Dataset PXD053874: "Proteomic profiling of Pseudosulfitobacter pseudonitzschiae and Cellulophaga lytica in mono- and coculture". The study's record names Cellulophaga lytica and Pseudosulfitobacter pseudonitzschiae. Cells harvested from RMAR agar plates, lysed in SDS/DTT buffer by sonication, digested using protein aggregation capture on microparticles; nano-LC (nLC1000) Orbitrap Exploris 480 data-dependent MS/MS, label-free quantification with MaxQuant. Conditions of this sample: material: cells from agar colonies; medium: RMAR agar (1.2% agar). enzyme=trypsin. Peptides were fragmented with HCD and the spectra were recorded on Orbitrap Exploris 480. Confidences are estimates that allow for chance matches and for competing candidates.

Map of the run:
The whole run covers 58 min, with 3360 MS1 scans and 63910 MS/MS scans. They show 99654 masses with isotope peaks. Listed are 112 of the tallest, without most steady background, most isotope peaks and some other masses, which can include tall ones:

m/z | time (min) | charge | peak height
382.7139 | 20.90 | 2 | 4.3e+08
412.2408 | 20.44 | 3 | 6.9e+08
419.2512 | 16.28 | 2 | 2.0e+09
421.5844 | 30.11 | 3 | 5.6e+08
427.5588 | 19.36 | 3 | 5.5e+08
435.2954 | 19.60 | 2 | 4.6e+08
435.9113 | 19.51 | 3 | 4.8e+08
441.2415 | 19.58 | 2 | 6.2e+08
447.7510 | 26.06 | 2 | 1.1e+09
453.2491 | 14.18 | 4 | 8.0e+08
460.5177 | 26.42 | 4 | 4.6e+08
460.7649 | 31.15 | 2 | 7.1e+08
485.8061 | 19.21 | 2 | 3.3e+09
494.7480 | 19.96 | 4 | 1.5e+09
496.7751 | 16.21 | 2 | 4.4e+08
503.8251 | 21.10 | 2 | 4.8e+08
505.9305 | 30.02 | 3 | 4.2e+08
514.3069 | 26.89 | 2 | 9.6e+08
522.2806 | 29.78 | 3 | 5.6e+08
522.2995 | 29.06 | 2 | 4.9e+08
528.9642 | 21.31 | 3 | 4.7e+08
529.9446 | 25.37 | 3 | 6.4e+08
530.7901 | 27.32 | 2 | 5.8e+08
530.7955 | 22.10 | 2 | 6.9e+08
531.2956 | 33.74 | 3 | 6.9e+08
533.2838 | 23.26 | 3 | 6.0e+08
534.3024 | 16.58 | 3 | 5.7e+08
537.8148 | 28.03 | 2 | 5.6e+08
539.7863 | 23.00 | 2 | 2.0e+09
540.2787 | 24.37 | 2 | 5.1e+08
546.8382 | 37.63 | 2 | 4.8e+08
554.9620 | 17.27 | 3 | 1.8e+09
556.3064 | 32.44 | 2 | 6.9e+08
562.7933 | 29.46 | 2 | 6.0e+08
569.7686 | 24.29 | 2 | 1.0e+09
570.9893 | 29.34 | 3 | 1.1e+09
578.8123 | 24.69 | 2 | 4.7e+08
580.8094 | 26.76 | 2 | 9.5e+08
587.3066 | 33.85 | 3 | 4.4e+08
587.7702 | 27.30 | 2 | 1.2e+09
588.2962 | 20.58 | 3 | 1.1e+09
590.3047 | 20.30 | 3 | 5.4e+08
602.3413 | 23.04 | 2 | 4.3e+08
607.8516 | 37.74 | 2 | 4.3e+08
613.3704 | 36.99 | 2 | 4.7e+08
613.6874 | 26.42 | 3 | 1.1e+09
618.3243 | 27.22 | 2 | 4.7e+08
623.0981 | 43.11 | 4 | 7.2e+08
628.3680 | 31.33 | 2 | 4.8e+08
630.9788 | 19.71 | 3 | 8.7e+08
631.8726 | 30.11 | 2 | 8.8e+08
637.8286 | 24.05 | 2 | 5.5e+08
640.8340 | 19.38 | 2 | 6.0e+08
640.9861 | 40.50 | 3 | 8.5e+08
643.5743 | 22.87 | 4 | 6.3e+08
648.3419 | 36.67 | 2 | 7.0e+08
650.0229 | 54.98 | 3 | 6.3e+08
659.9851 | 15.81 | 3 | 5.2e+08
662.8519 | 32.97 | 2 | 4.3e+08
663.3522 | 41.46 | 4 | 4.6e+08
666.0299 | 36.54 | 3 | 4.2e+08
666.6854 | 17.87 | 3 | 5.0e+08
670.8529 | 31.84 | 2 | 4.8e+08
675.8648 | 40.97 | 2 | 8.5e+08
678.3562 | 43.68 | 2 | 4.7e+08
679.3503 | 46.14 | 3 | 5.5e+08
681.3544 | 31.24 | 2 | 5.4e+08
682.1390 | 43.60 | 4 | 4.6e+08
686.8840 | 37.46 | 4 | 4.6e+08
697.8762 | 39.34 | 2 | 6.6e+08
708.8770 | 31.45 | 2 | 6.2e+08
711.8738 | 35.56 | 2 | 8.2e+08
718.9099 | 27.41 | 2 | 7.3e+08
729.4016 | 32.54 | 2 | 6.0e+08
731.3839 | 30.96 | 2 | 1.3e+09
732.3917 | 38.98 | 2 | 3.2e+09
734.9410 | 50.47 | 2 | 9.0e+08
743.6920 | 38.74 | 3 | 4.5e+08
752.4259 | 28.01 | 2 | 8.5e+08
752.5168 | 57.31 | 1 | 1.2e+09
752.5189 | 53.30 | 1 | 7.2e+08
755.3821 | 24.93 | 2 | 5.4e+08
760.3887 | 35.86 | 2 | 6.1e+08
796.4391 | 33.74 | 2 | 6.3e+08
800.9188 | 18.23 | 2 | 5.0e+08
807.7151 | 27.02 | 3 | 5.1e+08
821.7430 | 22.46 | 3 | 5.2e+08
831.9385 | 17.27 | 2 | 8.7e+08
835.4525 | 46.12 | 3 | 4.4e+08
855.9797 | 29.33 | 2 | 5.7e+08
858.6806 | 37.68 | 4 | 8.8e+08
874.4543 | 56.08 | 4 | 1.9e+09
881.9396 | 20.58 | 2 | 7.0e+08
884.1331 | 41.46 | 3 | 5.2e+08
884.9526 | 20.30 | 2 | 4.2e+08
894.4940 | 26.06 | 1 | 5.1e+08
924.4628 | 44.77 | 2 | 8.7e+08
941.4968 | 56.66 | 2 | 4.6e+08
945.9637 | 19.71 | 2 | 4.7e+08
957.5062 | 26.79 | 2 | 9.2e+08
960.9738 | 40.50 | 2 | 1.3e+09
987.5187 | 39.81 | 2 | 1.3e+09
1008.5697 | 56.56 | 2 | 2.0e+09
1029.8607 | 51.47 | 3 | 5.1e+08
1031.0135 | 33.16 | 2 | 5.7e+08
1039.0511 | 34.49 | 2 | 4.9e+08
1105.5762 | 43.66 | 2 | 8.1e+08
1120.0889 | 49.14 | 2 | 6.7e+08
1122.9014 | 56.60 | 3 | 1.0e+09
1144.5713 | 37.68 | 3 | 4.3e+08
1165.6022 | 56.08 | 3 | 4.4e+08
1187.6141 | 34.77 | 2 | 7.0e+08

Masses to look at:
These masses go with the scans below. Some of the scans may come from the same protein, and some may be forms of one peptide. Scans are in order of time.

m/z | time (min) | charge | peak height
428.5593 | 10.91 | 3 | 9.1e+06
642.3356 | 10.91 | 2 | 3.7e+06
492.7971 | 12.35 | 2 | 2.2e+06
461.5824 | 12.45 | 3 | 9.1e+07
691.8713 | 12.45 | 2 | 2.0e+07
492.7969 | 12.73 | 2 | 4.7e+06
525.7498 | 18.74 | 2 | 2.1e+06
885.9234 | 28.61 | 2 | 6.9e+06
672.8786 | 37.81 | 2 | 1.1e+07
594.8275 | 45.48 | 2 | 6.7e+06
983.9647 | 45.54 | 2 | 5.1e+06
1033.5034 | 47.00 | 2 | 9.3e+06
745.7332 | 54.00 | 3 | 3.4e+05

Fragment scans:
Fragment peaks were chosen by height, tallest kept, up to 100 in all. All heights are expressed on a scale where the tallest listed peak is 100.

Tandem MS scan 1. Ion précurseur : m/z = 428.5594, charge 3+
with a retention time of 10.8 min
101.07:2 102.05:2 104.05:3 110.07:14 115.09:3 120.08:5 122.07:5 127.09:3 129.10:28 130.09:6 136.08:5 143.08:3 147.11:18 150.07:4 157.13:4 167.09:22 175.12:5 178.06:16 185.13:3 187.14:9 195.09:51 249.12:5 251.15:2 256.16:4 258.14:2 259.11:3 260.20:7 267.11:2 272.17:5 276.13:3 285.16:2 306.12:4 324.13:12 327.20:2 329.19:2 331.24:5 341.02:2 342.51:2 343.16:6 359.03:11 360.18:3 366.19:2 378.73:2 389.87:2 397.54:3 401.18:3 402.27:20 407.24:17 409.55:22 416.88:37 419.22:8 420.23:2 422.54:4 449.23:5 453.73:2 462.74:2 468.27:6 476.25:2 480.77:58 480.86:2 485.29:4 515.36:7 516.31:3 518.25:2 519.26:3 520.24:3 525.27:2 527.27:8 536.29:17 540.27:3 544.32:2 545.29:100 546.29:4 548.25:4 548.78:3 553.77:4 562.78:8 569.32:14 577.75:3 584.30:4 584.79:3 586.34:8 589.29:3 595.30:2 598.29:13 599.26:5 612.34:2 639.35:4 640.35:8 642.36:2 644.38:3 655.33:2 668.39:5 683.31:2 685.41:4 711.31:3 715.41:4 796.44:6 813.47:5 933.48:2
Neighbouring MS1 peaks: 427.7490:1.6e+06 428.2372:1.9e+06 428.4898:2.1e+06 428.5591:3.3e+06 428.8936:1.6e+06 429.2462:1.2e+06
Top hit: GHEFGAVTGRPR (0.99)
Protein: Adenylosuccinate synthetase (purA, F0RH76)
Peaks accounted for: 102.05 imm. E; 110.07 imm. H; 120.08 imm. F; 167.09 a2; 175.12 y1; 195.09 b2; 258.14 internal VTG; 267.11 internal HE; 272.17 y2; 276.13 internal FGA; 285.16 y5-NH3++; 306.12 b3-H2O; 324.13 b3; 329.19 internal GAVT; 378.73 y7++; 407.24 y8++; 409.55 y11+++; 468.27 y4-NH3; 480.77 y9++; 485.29 y4; 536.29 y10-H2O++; 545.29 y10++; 569.32 y5-NH3; 586.34 y5; 599.26 b6; 668.39 y6-NH3; 685.41 y6; 796.44 y8-NH3; 813.47 y8

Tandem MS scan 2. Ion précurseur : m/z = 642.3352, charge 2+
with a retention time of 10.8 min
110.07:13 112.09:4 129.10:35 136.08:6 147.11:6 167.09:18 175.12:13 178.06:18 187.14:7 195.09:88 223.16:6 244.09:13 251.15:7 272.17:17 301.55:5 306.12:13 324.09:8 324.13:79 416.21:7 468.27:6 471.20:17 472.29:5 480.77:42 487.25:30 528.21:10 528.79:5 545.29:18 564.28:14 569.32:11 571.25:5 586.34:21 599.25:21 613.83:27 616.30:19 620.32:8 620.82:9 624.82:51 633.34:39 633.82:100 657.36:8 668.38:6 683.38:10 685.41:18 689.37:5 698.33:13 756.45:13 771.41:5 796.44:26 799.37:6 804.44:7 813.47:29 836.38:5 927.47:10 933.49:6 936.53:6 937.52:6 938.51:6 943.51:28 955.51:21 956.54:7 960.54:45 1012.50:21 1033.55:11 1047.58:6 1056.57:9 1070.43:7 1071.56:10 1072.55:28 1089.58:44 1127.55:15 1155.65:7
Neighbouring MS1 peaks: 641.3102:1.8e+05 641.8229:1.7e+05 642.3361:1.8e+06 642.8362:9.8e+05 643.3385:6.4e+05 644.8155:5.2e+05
Same neutral mass as scan 1, at another charge and at about the same time. Recurring here: that scan's b6, y1, y2, y5, y6, y8, y9++ and y10++.
Top hit: GHEFGAVTGRPR (0.99)
Protein: Adenylosuccinate synthetase (purA, F0RH76)
Peaks accounted for: 110.07 imm. H; 112.09 imm. R-NH3; 167.09 a2; 175.12 y1; 195.09 b2; 272.17 y2; 306.12 b3-H2O; 324.13 b3; 468.27 y4-NH3; 471.20 b4; 480.77 y9++; 528.21 b5; 545.29 y10++; 569.32 y5-NH3; 586.34 y5; 599.25 b6; 613.83 y11++; 633.34 p-H2O++; 633.82 p-NH3++; 668.38 y6-NH3; 685.41 y6; 698.33 b7; 756.45 y7; 796.44 y8-NH3; 799.37 b8; 813.47 y8; 943.51 y9-NH3; 960.54 y9; 1012.50 b10; 1071.56 y10-H2O; 1072.55 y10-NH3; 1089.58 y10

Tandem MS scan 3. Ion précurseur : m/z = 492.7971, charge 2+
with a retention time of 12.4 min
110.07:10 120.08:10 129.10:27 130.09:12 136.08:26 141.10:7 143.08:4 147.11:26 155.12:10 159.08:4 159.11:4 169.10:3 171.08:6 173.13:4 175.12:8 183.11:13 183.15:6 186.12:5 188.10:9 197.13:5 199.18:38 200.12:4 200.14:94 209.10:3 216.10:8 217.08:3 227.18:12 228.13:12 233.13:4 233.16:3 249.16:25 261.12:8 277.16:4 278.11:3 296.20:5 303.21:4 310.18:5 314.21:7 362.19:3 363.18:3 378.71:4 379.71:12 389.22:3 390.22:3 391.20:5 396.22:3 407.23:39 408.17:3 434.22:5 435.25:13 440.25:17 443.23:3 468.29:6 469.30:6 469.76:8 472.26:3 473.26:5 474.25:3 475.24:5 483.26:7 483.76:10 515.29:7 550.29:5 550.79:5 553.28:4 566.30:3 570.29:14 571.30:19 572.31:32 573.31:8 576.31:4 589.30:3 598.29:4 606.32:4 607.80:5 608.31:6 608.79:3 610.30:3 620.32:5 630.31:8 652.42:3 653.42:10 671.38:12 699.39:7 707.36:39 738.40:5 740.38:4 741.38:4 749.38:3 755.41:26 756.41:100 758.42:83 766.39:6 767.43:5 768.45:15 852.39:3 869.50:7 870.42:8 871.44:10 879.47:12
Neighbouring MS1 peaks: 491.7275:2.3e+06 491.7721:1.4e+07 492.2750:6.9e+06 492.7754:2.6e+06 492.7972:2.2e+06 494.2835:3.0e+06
Top hit: IISVGPDRK (0.99)
Protein: Adenylosuccinate synthetase (purA, F0RH76)
Peaks accounted for: 129.10 y1-H2O; 130.09 y1-NH3; 147.11 y1; 199.18 a2; 227.18 b2; 296.20 b3-H2O; 303.21 y2; 314.21 b3; 379.71 y7++; 515.29 y4; 572.31 y5; 671.38 y6; 741.38 y7-NH3; 758.42 y7
Likely co-fragmented peptide: NIGKYPYK, 2+, precursor 491.77. Ions: 228.13 b2; 310.18 y2; 407.23 y3; 570.29 y4; 576.31 b5; 755.41 y6

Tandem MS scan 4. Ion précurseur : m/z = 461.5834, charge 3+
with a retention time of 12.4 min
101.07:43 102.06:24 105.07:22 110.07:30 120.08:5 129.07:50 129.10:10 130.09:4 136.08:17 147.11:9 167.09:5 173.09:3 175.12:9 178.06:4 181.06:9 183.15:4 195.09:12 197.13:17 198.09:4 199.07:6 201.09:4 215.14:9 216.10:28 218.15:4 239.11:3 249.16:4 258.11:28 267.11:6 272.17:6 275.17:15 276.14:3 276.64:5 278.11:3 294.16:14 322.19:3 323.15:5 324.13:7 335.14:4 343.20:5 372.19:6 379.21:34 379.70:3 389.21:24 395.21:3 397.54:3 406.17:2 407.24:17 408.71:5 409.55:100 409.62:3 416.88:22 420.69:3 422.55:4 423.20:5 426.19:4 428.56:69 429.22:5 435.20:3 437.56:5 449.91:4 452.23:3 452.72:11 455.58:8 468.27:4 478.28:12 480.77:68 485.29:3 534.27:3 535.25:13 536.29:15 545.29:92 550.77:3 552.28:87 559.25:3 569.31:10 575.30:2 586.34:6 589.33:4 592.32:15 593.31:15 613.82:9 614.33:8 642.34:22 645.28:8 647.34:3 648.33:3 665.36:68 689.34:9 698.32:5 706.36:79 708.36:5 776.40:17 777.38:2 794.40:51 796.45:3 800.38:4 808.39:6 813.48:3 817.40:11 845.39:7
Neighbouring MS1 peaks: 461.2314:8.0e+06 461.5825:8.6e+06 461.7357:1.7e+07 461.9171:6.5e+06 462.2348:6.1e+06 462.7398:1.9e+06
Compared with scan 1, the neutral mass is about 99.07 Da heavier. Recurring here: scan 1's y1, y2, y4, y5, y8++, y9++, y10++ and y11+++. Shifted by that mass: that scan's b2 to 294.16 (b3 here), b3 to 423.20 (b4 here), b6 to 698.32 (b7 here).
Top hit: VGHEFGAVTGRPR (0.99)
Protein: Adenylosuccinate synthetase (purA, F0RH76)
Peaks accounted for: 102.06 imm. E; 110.07 imm. H; 120.08 imm. F; 129.10 a2; 175.12 y1; 272.17 y2; 276.14 b3-H2O; 294.16 b3; 324.13 internal GHE; 407.24 y8++; 409.55 y11+++; 423.20 b4; 428.56 y12+++; 455.58 p-H2O+++; 468.27 y4-NH3; 480.77 y9++; 485.29 y4; 536.29 y10-H2O++; 545.29 y10++; 569.31 y5-NH3; 586.34 y5; 613.82 y11++; 642.34 y12++; 698.32 b7; 796.45 y8-NH3
Likely co-fragmented peptide: GAEIYNGAK, 2+, precursor 461.74. Ions: 129.07 b2; 147.11 y1; 218.15 y2; 258.11 b3; 275.17 y3; 389.21 y4; 552.28 y5; 665.36 y6; 794.40 y7

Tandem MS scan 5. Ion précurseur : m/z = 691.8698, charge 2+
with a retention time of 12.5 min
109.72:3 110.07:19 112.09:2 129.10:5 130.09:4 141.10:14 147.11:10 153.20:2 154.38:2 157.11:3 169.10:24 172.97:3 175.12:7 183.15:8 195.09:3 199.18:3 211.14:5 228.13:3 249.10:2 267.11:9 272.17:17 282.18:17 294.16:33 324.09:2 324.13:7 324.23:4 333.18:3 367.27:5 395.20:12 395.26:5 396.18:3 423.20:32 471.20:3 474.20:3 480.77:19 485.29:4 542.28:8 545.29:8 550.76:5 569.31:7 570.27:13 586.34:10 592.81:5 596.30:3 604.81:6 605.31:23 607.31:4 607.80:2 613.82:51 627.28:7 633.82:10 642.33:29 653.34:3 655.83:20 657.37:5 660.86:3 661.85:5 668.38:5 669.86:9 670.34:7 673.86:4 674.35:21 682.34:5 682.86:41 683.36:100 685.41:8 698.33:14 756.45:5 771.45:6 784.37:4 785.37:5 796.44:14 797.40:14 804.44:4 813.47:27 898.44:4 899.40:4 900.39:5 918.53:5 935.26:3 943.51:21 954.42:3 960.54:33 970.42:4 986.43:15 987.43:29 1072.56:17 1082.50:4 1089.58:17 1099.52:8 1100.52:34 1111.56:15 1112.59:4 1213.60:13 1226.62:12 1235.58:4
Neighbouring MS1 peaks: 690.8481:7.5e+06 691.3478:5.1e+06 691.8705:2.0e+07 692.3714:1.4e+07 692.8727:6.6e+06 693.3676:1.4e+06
The same neutral mass as scan 4, in a different charge state and at about the same time. Recurring here: scan 4's y1, y2, y4, y5, y9++, y10++, y11++ and y12++.
Top hit: VGHEFGAVTGRPR (0.99)
Protein: Adenylosuccinate synthetase (purA, F0RH76)
Peaks accounted for: 110.07 imm. H; 112.09 imm. R-NH3; 129.10 a2; 157.11 y1-H2O; 175.12 y1; 195.09 internal GH; 228.13 internal GAV; 249.10 internal HE-H2O; 267.11 internal HE; 272.17 y2; 294.16 b3; 324.13 internal GHE; 395.20 a4; 423.20 b4; 471.20 internal GHEF; 480.77 y9++; 485.29 y4; 542.28 a5; 545.29 y10++; 569.31 y5-NH3; 570.27 b5; 586.34 y5; 596.30 b12-NH3++; 604.81 b12++; 605.31 y11-NH3++; 613.82 y11++; 627.28 b6; 633.82 y12-NH3++; 642.33 y12++; 668.38 y6-NH3; 682.86 p-H2O++; 683.36 p-NH3++; 685.41 y6; 698.33 b7; 756.45 y7; 796.44 y8-NH3; 797.40 b8; 813.47 y8; 898.44 b9; 943.51 y9-NH3; 960.54 y9; 1072.56 y10-NH3; 1089.58 y10; 1111.56 b11

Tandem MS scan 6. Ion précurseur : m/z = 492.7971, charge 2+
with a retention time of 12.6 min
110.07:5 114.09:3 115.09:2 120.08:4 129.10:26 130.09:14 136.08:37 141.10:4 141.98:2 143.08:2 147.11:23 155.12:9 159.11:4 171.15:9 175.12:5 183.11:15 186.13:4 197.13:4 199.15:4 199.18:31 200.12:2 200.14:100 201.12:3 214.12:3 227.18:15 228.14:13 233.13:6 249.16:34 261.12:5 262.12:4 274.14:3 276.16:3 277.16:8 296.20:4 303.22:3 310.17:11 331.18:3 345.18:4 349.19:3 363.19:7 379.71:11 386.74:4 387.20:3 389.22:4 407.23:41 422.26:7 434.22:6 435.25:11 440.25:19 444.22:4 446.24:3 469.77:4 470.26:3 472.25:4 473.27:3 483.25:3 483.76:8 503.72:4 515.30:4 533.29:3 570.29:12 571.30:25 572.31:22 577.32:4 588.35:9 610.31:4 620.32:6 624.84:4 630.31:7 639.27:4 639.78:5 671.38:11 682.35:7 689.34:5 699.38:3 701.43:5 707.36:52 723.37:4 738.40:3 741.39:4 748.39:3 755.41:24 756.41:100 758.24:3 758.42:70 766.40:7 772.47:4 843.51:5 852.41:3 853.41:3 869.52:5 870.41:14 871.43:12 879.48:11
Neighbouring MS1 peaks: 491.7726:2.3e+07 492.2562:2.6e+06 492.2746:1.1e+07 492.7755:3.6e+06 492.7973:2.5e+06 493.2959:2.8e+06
Same precursor as scan 3 and at about the same time. The peaks in common include scan 3's b2, y1, y2, y4, y5, y6, y7 and y7++.
Top hit: IISVGPDRK (0.99)
Protein: Adenylosuccinate synthetase (purA, F0RH76)
Peaks accounted for: 129.10 y1-H2O; 130.09 y1-NH3; 147.11 y1; 199.18 a2; 227.18 b2; 296.20 b3-H2O; 303.22 y2; 379.71 y7++; 515.30 y4; 572.31 y5; 671.38 y6; 741.39 y7-NH3; 758.42 y7
Likely co-fragmented peptide: AAAALGLKDR, 2+, precursor 493.29. Ions: 143.08 b2; 175.12 y1; 214.12 b3; 588.35 y5; 701.43 y6; 772.47 y7; 843.51 y8

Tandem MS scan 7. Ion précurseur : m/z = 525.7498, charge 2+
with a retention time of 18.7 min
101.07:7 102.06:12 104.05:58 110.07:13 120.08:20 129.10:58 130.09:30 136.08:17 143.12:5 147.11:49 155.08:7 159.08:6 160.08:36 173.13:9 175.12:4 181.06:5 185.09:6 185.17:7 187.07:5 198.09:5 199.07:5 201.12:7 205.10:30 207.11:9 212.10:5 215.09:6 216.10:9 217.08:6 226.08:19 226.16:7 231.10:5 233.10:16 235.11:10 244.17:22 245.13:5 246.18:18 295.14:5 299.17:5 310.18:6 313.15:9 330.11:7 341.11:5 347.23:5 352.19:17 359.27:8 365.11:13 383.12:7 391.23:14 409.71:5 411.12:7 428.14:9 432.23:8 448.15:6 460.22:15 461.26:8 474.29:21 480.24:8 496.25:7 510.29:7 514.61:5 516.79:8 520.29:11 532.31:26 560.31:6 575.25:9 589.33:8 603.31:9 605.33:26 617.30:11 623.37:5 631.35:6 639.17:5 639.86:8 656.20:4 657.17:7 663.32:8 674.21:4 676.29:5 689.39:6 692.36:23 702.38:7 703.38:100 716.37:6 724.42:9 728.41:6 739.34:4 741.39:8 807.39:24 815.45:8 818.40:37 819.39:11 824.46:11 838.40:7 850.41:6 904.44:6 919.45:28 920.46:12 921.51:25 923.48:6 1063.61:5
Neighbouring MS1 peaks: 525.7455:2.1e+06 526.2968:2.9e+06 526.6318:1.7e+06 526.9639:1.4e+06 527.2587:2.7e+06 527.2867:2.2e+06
Top hit: MTDPSQFPK (0.99)
Protein: Adenylosuccinate synthetase (purA, F0RH76)
Peaks accounted for: 101.07 imm. Q; 104.05 imm. M; 120.08 imm. F; 129.10 y1-H2O; 130.09 y1-NH3; 147.11 y1; 205.10 a2; 215.09 b2-H2O; 226.16 y2-H2O; 233.10 b2; 244.17 y2; 295.14 internal PSQ-H2O; 313.15 internal PSQ; 330.11 b3-H2O; 352.19 y6++; 391.23 y3; 409.71 y7++; 460.22 internal PSQF; 703.38 y6; 818.40 y7; 919.45 y8

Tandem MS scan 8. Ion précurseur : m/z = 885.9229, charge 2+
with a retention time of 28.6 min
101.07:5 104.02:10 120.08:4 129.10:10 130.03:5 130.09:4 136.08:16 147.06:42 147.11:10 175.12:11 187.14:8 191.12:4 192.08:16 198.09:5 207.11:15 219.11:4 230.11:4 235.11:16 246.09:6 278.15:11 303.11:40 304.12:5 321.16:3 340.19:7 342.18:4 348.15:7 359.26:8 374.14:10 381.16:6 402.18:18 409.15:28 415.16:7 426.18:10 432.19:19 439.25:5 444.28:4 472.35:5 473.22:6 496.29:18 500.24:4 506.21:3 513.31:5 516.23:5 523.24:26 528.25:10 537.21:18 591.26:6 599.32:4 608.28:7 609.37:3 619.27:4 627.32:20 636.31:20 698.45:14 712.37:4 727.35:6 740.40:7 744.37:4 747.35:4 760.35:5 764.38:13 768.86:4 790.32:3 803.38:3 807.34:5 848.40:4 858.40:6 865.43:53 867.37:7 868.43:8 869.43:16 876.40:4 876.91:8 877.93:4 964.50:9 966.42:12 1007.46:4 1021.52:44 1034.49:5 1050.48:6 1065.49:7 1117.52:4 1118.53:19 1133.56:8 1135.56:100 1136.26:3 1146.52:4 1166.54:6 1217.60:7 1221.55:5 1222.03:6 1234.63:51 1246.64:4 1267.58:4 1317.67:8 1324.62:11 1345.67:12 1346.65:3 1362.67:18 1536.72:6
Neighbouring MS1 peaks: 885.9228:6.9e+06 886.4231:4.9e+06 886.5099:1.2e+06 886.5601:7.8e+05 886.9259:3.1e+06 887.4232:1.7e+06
Top hit: YAC[+71.0371]QVNGVTQLNMMK (0.90)
Protein: Adenylosuccinate synthetase (purA, F0RH76)
Peaks accounted for: 101.07 imm. Q; 129.10 y1-H2O; 130.09 y1-NH3; 136.08 imm. Y; 147.11 y1; 207.11 a2; 230.11 internal TQ; 235.11 b2; 246.09 internal AC[+71.0371]; 278.15 y2; 303.11 internal C[+71.0371]Q; 342.18 internal QVN; 381.16 a3; 402.18 internal C[+71.0371]QV; 473.22 internal AC[+71.0371]QV; 506.21 y4-NH3; 516.23 internal C[+71.0371]QVN; 523.24 y4; 537.21 b4; 619.27 b5-NH3; 636.31 y5; 747.35 y6-NH3; 760.35 y13-NH3++; 764.38 y6; 768.86 y13++; 790.32 b7-NH3; 807.34 b7; 848.40 y7-NH3; 865.43 y7; 876.91 p-H2O++; 964.50 y8; 1007.46 b9; 1021.52 y9; 1117.52 b10-H2O; 1118.53 y10-NH3; 1135.56 y10; 1217.60 y11-NH3; 1234.63 y11; 1345.67 y12-NH3; 1362.67 y12; 1536.72 y13

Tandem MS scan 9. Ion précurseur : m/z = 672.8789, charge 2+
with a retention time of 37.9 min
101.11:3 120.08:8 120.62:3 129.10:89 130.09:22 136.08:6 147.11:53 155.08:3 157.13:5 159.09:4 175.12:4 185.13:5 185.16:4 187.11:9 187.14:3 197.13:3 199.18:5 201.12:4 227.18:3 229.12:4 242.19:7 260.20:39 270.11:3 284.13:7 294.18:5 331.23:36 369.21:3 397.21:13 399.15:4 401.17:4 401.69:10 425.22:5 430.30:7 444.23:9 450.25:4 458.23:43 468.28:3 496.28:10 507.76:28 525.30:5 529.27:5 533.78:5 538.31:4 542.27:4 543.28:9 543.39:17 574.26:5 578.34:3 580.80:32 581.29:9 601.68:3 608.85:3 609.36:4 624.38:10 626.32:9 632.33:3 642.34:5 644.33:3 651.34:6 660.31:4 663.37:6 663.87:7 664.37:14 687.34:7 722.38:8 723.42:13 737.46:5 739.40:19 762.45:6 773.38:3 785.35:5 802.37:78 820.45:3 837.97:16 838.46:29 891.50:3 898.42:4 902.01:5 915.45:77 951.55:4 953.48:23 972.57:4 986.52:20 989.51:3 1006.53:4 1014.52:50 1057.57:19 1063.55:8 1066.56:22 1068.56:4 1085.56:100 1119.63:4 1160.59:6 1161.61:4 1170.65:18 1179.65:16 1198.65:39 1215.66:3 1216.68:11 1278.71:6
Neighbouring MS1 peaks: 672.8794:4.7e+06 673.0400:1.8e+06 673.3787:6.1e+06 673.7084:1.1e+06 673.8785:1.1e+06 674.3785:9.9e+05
Top hit: RC[+71.0371]GWLDLVALK (0.90)
Protein: Adenylosuccinate synthetase (purA, F0RH76)
Peaks accounted for: 101.11 imm. K; 129.10 y1-H2O; 130.09 y1-NH3; 147.11 y1; 157.13 internal AL-CO; 159.09 imm. W; 185.13 internal AL; 201.12 internal LD-CO; 229.12 internal LD; 242.19 y2-H2O; 260.20 y2; 331.23 y3; 401.69 b6++; 430.30 y4; 458.23 b7++; 507.76 b8++; 543.28 b9++; 543.39 y5; 574.26 b4; 663.87 p-H2O++; 664.37 p-NH3++; 687.34 b5; 785.35 b6-NH3; 802.37 b6; 898.42 b7-NH3; 915.45 b7; 986.52 a8; 1014.52 b8; 1057.57 a9; 1085.56 b9; 1170.65 y10-H2O; 1198.65 b10
Likely co-fragmented peptide: DVKPGELVLLDDGKLMFK, 3+, precursor 673.04. Ions: 294.18 y2; 425.22 y3; 626.32 b6; 723.42 y6; 739.40 b7; 838.46 b8; 953.48 y8; 1066.56 y9; 1179.65 y10; 1278.71 y11

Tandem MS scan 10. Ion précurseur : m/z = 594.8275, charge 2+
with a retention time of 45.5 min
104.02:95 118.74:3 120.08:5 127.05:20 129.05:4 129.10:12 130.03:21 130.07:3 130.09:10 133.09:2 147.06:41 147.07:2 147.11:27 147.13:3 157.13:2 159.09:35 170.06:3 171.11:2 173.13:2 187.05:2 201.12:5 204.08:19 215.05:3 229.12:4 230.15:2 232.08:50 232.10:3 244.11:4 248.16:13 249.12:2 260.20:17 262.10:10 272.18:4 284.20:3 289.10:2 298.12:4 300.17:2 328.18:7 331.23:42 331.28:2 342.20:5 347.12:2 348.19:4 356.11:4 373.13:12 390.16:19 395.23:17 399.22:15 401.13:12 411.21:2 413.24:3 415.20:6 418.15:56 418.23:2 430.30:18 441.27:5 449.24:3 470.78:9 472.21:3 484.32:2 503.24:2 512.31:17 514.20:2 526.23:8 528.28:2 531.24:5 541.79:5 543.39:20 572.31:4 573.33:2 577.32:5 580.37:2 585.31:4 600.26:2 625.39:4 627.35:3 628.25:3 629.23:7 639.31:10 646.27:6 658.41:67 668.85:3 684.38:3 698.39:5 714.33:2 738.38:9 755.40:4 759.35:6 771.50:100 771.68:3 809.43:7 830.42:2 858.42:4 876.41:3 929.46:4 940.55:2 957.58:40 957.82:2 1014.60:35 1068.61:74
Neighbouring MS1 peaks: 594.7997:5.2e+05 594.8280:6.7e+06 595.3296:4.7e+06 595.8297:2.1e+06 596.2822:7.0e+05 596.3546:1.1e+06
Relative to scan 9, the neutral mass is about 156.10 Da lighter. The peaks in common include that scan's y1, y2, y3, y4 and y5. Shifted by that mass: scan 9's b4 to 418.15 (b3 here), b5 to 531.24 (b4 here), b6 to 646.27 (b5 here), b7 to 759.35 (b6 here), b8 to 858.42 (b7 here).
Top hit: C[+71.0371]GWLDLVALK (0.90)
Protein: Adenylosuccinate synthetase (purA, F0RH76)
Peaks accounted for: 129.10 y1-H2O; 130.09 y1-NH3; 147.06 a1; 147.11 y1; 159.09 imm. W; 171.11 internal VA; 201.12 internal LD-CO; 204.08 a2; 229.12 internal LD; 232.08 b2; 244.11 internal GW; 260.20 y2; 284.20 internal LVA; 328.18 internal DLV; 331.23 y3; 342.20 internal LDL; 390.16 a3; 399.22 internal DLVA; 415.20 internal WLD; 418.15 b3; 430.30 y4; 441.27 internal LDLV; 470.78 y8-NH3++; 503.24 a4; 528.28 internal WLDL; 531.24 b4; 543.39 y5; 628.25 b5-H2O; 646.27 b5; 658.41 y6; 759.35 b6; 771.50 y7; 830.42 a7; 858.42 b7; 929.46 b8; 940.55 y8-NH3; 957.58 y8; 1014.60 y9

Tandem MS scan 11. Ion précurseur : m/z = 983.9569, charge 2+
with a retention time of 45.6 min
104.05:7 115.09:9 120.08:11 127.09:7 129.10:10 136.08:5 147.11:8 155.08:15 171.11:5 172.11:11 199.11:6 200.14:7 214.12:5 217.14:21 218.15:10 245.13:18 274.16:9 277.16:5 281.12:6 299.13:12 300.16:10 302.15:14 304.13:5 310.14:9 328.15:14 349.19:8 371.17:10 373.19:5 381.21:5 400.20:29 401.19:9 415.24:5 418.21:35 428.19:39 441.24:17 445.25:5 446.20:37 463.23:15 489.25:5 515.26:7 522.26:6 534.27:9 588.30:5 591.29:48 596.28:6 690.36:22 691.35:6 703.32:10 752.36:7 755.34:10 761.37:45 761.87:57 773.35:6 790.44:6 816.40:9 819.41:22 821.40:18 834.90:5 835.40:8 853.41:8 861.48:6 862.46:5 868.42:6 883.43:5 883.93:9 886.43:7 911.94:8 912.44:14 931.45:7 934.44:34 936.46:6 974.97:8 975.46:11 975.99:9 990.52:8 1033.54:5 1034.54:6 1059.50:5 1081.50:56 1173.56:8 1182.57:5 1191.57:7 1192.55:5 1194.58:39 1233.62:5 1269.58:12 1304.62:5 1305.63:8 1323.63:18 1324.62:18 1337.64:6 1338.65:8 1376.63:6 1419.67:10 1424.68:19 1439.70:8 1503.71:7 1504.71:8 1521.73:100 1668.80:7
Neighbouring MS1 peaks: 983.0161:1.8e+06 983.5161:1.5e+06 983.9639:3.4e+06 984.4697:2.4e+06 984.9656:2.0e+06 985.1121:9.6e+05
Top hit: GSGPFPTELFDEVGANMAK (0.90)
Protein: Adenylosuccinate synthetase (purA, F0RH76)
Peaks accounted for: 104.05 imm. M; 120.08 imm. F; 127.09 internal GP-CO; 129.10 y1-H2O; 147.11 y1; 155.08 internal GP; 171.11 internal PT-CO; 199.11 internal PT; 200.14 y2-H2O; 217.14 internal PF-CO; 218.15 y2; 245.13 internal PF; 281.12 b4-H2O; 299.13 b4; 302.15 internal GPF; 310.14 internal PTE-H2O; 328.15 internal PTE; 349.19 y3; 418.21 a5; 428.19 b5-H2O; 441.24 internal PTEL; 446.20 b5; 463.23 y4; 534.27 y5; 588.30 internal PTELF; 591.29 y6; 690.36 y7; 752.36 y14-H2O++; 755.34 b8-H2O; 761.37 y14++; 761.87 y14++ isotope; 773.35 b8; 819.41 y8; 834.90 y15++; 835.40 y15++ isotope; 868.42 b9-H2O; 883.43 y16++; 883.93 y16++ isotope; 886.43 b9; 911.94 y17++; 912.44 y17++ isotope; 934.44 y9; 974.97 p-H2O++; 975.46 p-NH3++; 1081.50 y10; 1194.58 y11; 1305.63 y12-H2O; 1323.63 y12; 1376.63 b13; 1424.68 y13; 1503.71 y14-H2O; 1504.71 b15; 1521.73 y14; 1668.80 y15

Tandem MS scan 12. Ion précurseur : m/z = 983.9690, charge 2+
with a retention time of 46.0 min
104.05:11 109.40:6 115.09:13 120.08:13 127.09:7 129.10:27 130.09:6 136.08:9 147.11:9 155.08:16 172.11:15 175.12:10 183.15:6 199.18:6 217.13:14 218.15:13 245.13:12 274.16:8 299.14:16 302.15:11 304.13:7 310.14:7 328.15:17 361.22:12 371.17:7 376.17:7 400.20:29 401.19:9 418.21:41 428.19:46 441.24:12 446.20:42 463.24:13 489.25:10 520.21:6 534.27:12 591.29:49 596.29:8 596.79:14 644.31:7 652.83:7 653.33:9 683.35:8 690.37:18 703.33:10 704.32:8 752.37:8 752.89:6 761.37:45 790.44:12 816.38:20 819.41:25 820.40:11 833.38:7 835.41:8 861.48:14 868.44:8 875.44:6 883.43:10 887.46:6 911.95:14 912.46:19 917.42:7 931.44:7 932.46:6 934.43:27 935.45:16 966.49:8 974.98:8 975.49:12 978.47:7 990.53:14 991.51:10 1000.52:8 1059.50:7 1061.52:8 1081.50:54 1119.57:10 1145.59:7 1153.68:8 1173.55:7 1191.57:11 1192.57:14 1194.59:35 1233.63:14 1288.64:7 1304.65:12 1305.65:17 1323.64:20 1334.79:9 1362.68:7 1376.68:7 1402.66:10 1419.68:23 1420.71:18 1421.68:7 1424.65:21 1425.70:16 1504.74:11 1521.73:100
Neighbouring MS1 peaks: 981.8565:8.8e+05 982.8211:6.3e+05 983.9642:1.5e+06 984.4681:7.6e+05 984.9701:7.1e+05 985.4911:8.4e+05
The same precursor as scan 11 and at about the same time. The peaks in common include that scan's y10, y11, y12, y13, y14, y14++, y16++ and y17++.
Top hit: GSGPFPTELFDEVGANMAK (0.99)
Protein: Adenylosuccinate synthetase (purA, F0RH76)
Peaks accounted for: 104.05 imm. M; 120.08 imm. F; 127.09 internal GP-CO; 129.10 y1-H2O; 130.09 y1-NH3; 147.11 y1; 155.08 internal GP; 217.13 internal PF-CO; 218.15 y2; 245.13 internal PF; 299.14 b4; 302.15 internal GPF; 310.14 internal PTE-H2O; 328.15 internal PTE; 418.21 a5; 428.19 b5-H2O; 441.24 internal PTEL; 446.20 b5; 463.24 y4; 534.27 y5; 591.29 y6; 644.31 b7; 690.37 y7; 703.33 internal PTELFD; 704.32 y13-NH3++; 752.37 y14-H2O++; 761.37 y14++; 819.41 y8; 868.44 b9-H2O; 883.43 y16++; 911.95 y17++; 912.46 y17++ isotope; 917.42 y9-NH3; 934.43 y9; 1081.50 y10; 1194.59 y11; 1323.64 y12; 1424.65 y13; 1521.73 y14

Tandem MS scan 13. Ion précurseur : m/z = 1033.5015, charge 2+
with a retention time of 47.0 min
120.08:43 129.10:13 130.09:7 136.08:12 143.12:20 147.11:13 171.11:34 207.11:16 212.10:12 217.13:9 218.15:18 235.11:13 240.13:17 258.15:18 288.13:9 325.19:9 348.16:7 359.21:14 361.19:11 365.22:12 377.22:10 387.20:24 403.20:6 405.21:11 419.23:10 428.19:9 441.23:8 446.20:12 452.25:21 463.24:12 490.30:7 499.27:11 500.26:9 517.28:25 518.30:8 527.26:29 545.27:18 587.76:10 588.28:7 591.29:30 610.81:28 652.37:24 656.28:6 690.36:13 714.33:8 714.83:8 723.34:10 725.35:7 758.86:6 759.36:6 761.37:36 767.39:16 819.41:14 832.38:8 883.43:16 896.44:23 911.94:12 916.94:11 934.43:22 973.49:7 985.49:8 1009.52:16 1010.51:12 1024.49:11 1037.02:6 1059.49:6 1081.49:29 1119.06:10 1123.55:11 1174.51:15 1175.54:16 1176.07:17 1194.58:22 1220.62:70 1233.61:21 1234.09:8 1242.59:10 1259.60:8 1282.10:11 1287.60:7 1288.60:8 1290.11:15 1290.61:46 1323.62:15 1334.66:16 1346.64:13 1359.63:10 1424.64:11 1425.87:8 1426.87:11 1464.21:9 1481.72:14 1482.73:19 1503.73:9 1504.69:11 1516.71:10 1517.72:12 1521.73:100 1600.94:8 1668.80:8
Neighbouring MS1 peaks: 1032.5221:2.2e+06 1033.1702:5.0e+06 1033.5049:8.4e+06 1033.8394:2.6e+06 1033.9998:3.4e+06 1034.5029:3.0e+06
Against scan 12, the neutral mass is about 99.06 Da heavier. Shared peaks include scan 12's y9, y10, y11, y12, y14, y14++, y16++ and y17++. Moved by the same mass: that scan's b5 to 545.27 (b6 here).
Top hit: VGSGPFPTELFDEVGANMAK (0.99)
Protein: Adenylosuccinate synthetase (purA, F0RH76)
Peaks accounted for: 120.08 imm. F; 129.10 a2; 130.09 y1-NH3; 147.11 y1; 218.15 y2; 441.23 internal PTEL; 446.20 y4-NH3; 463.24 y4; 517.28 a6; 527.26 b6-H2O; 545.27 b6; 591.29 y6; 690.36 y7; 725.35 b8-H2O; 761.37 y14++; 819.41 y8; 883.43 y16++; 911.94 y17++; 934.43 y9; 985.49 b10; 1024.49 p-H2O++; 1081.49 y10; 1194.58 y11; 1323.62 y12; 1503.73 y14-H2O; 1504.69 y14-NH3; 1521.73 y14; 1668.80 y15

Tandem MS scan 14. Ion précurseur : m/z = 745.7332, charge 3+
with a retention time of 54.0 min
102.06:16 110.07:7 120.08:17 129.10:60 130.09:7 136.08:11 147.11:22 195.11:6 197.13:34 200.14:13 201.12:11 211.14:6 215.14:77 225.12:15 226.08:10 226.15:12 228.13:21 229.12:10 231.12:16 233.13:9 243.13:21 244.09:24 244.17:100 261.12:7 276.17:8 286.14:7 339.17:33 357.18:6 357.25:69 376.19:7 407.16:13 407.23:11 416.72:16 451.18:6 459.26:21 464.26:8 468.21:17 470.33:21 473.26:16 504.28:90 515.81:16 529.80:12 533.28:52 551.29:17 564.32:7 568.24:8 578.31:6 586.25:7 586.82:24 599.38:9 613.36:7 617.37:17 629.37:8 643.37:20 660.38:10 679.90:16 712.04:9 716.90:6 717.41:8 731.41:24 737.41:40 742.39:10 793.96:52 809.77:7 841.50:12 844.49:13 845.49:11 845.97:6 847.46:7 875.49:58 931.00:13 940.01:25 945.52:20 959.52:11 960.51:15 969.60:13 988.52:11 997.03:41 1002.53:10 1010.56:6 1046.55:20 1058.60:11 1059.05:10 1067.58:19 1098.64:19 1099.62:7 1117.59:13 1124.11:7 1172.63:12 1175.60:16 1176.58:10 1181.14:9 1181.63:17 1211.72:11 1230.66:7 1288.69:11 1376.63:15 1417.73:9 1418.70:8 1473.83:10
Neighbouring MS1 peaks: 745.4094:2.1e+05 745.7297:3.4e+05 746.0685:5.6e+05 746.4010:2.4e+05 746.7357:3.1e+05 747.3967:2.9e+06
Top hit: ELNEYIDFLEKELEIPIK (0.95)
Protein: Adenylosuccinate synthetase (purA, F0RH76)
Peaks accounted for: 102.06 a1; 120.08 imm. F; 129.10 y1-H2O; 130.09 y1-NH3; 136.08 imm. Y; 147.11 y1; 215.14 a2; 225.12 b2-H2O; 243.13 b2; 339.17 b3-H2O; 357.18 b3; 357.25 y3; 376.19 internal IDF; 407.16 internal NEY; 468.21 b4-H2O; 470.33 y4; 599.38 y5; 679.90 y11++; 737.41 y12++; 793.96 y13++; 841.50 y7; 875.49 y14++; 931.00 y15-H2O++; 940.01 y15++; 969.60 y8; 988.52 y16-NH3++; 997.03 y16++; 1098.64 y9; 1211.72 y10; 1473.83 y12

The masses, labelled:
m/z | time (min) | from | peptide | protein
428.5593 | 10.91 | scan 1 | GHEFGAVTGRPR | purA
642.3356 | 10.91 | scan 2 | GHEFGAVTGRPR | purA
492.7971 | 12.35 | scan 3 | IISVGPDRK | purA
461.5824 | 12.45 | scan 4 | VGHEFGAVTGRPR | purA
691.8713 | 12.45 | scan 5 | VGHEFGAVTGRPR | purA
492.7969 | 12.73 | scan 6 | IISVGPDRK | purA
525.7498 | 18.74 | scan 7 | MTDPSQFPK | purA
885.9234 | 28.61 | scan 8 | YAC[+71.0371]QVNGVTQLNMMK | purA
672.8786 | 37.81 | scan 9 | RC[+71.0371]GWLDLVALK | purA
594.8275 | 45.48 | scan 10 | C[+71.0371]GWLDLVALK | purA
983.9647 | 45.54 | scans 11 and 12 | GSGPFPTELFDEVGANMAK | purA
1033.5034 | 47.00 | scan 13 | VGSGPFPTELFDEVGANMAK | purA
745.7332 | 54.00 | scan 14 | ELNEYIDFLEKELEIPIK | purA

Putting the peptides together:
- Scans 1, 2, 3, 4, 5, 6, 7, 8, 9, 10, 11, 12, 13 and 14: 10 peptides of Adenylosuccinate synthetase (purA, F0RH76). These scans cover residues 273-331 and 383-418 of its 423 residues.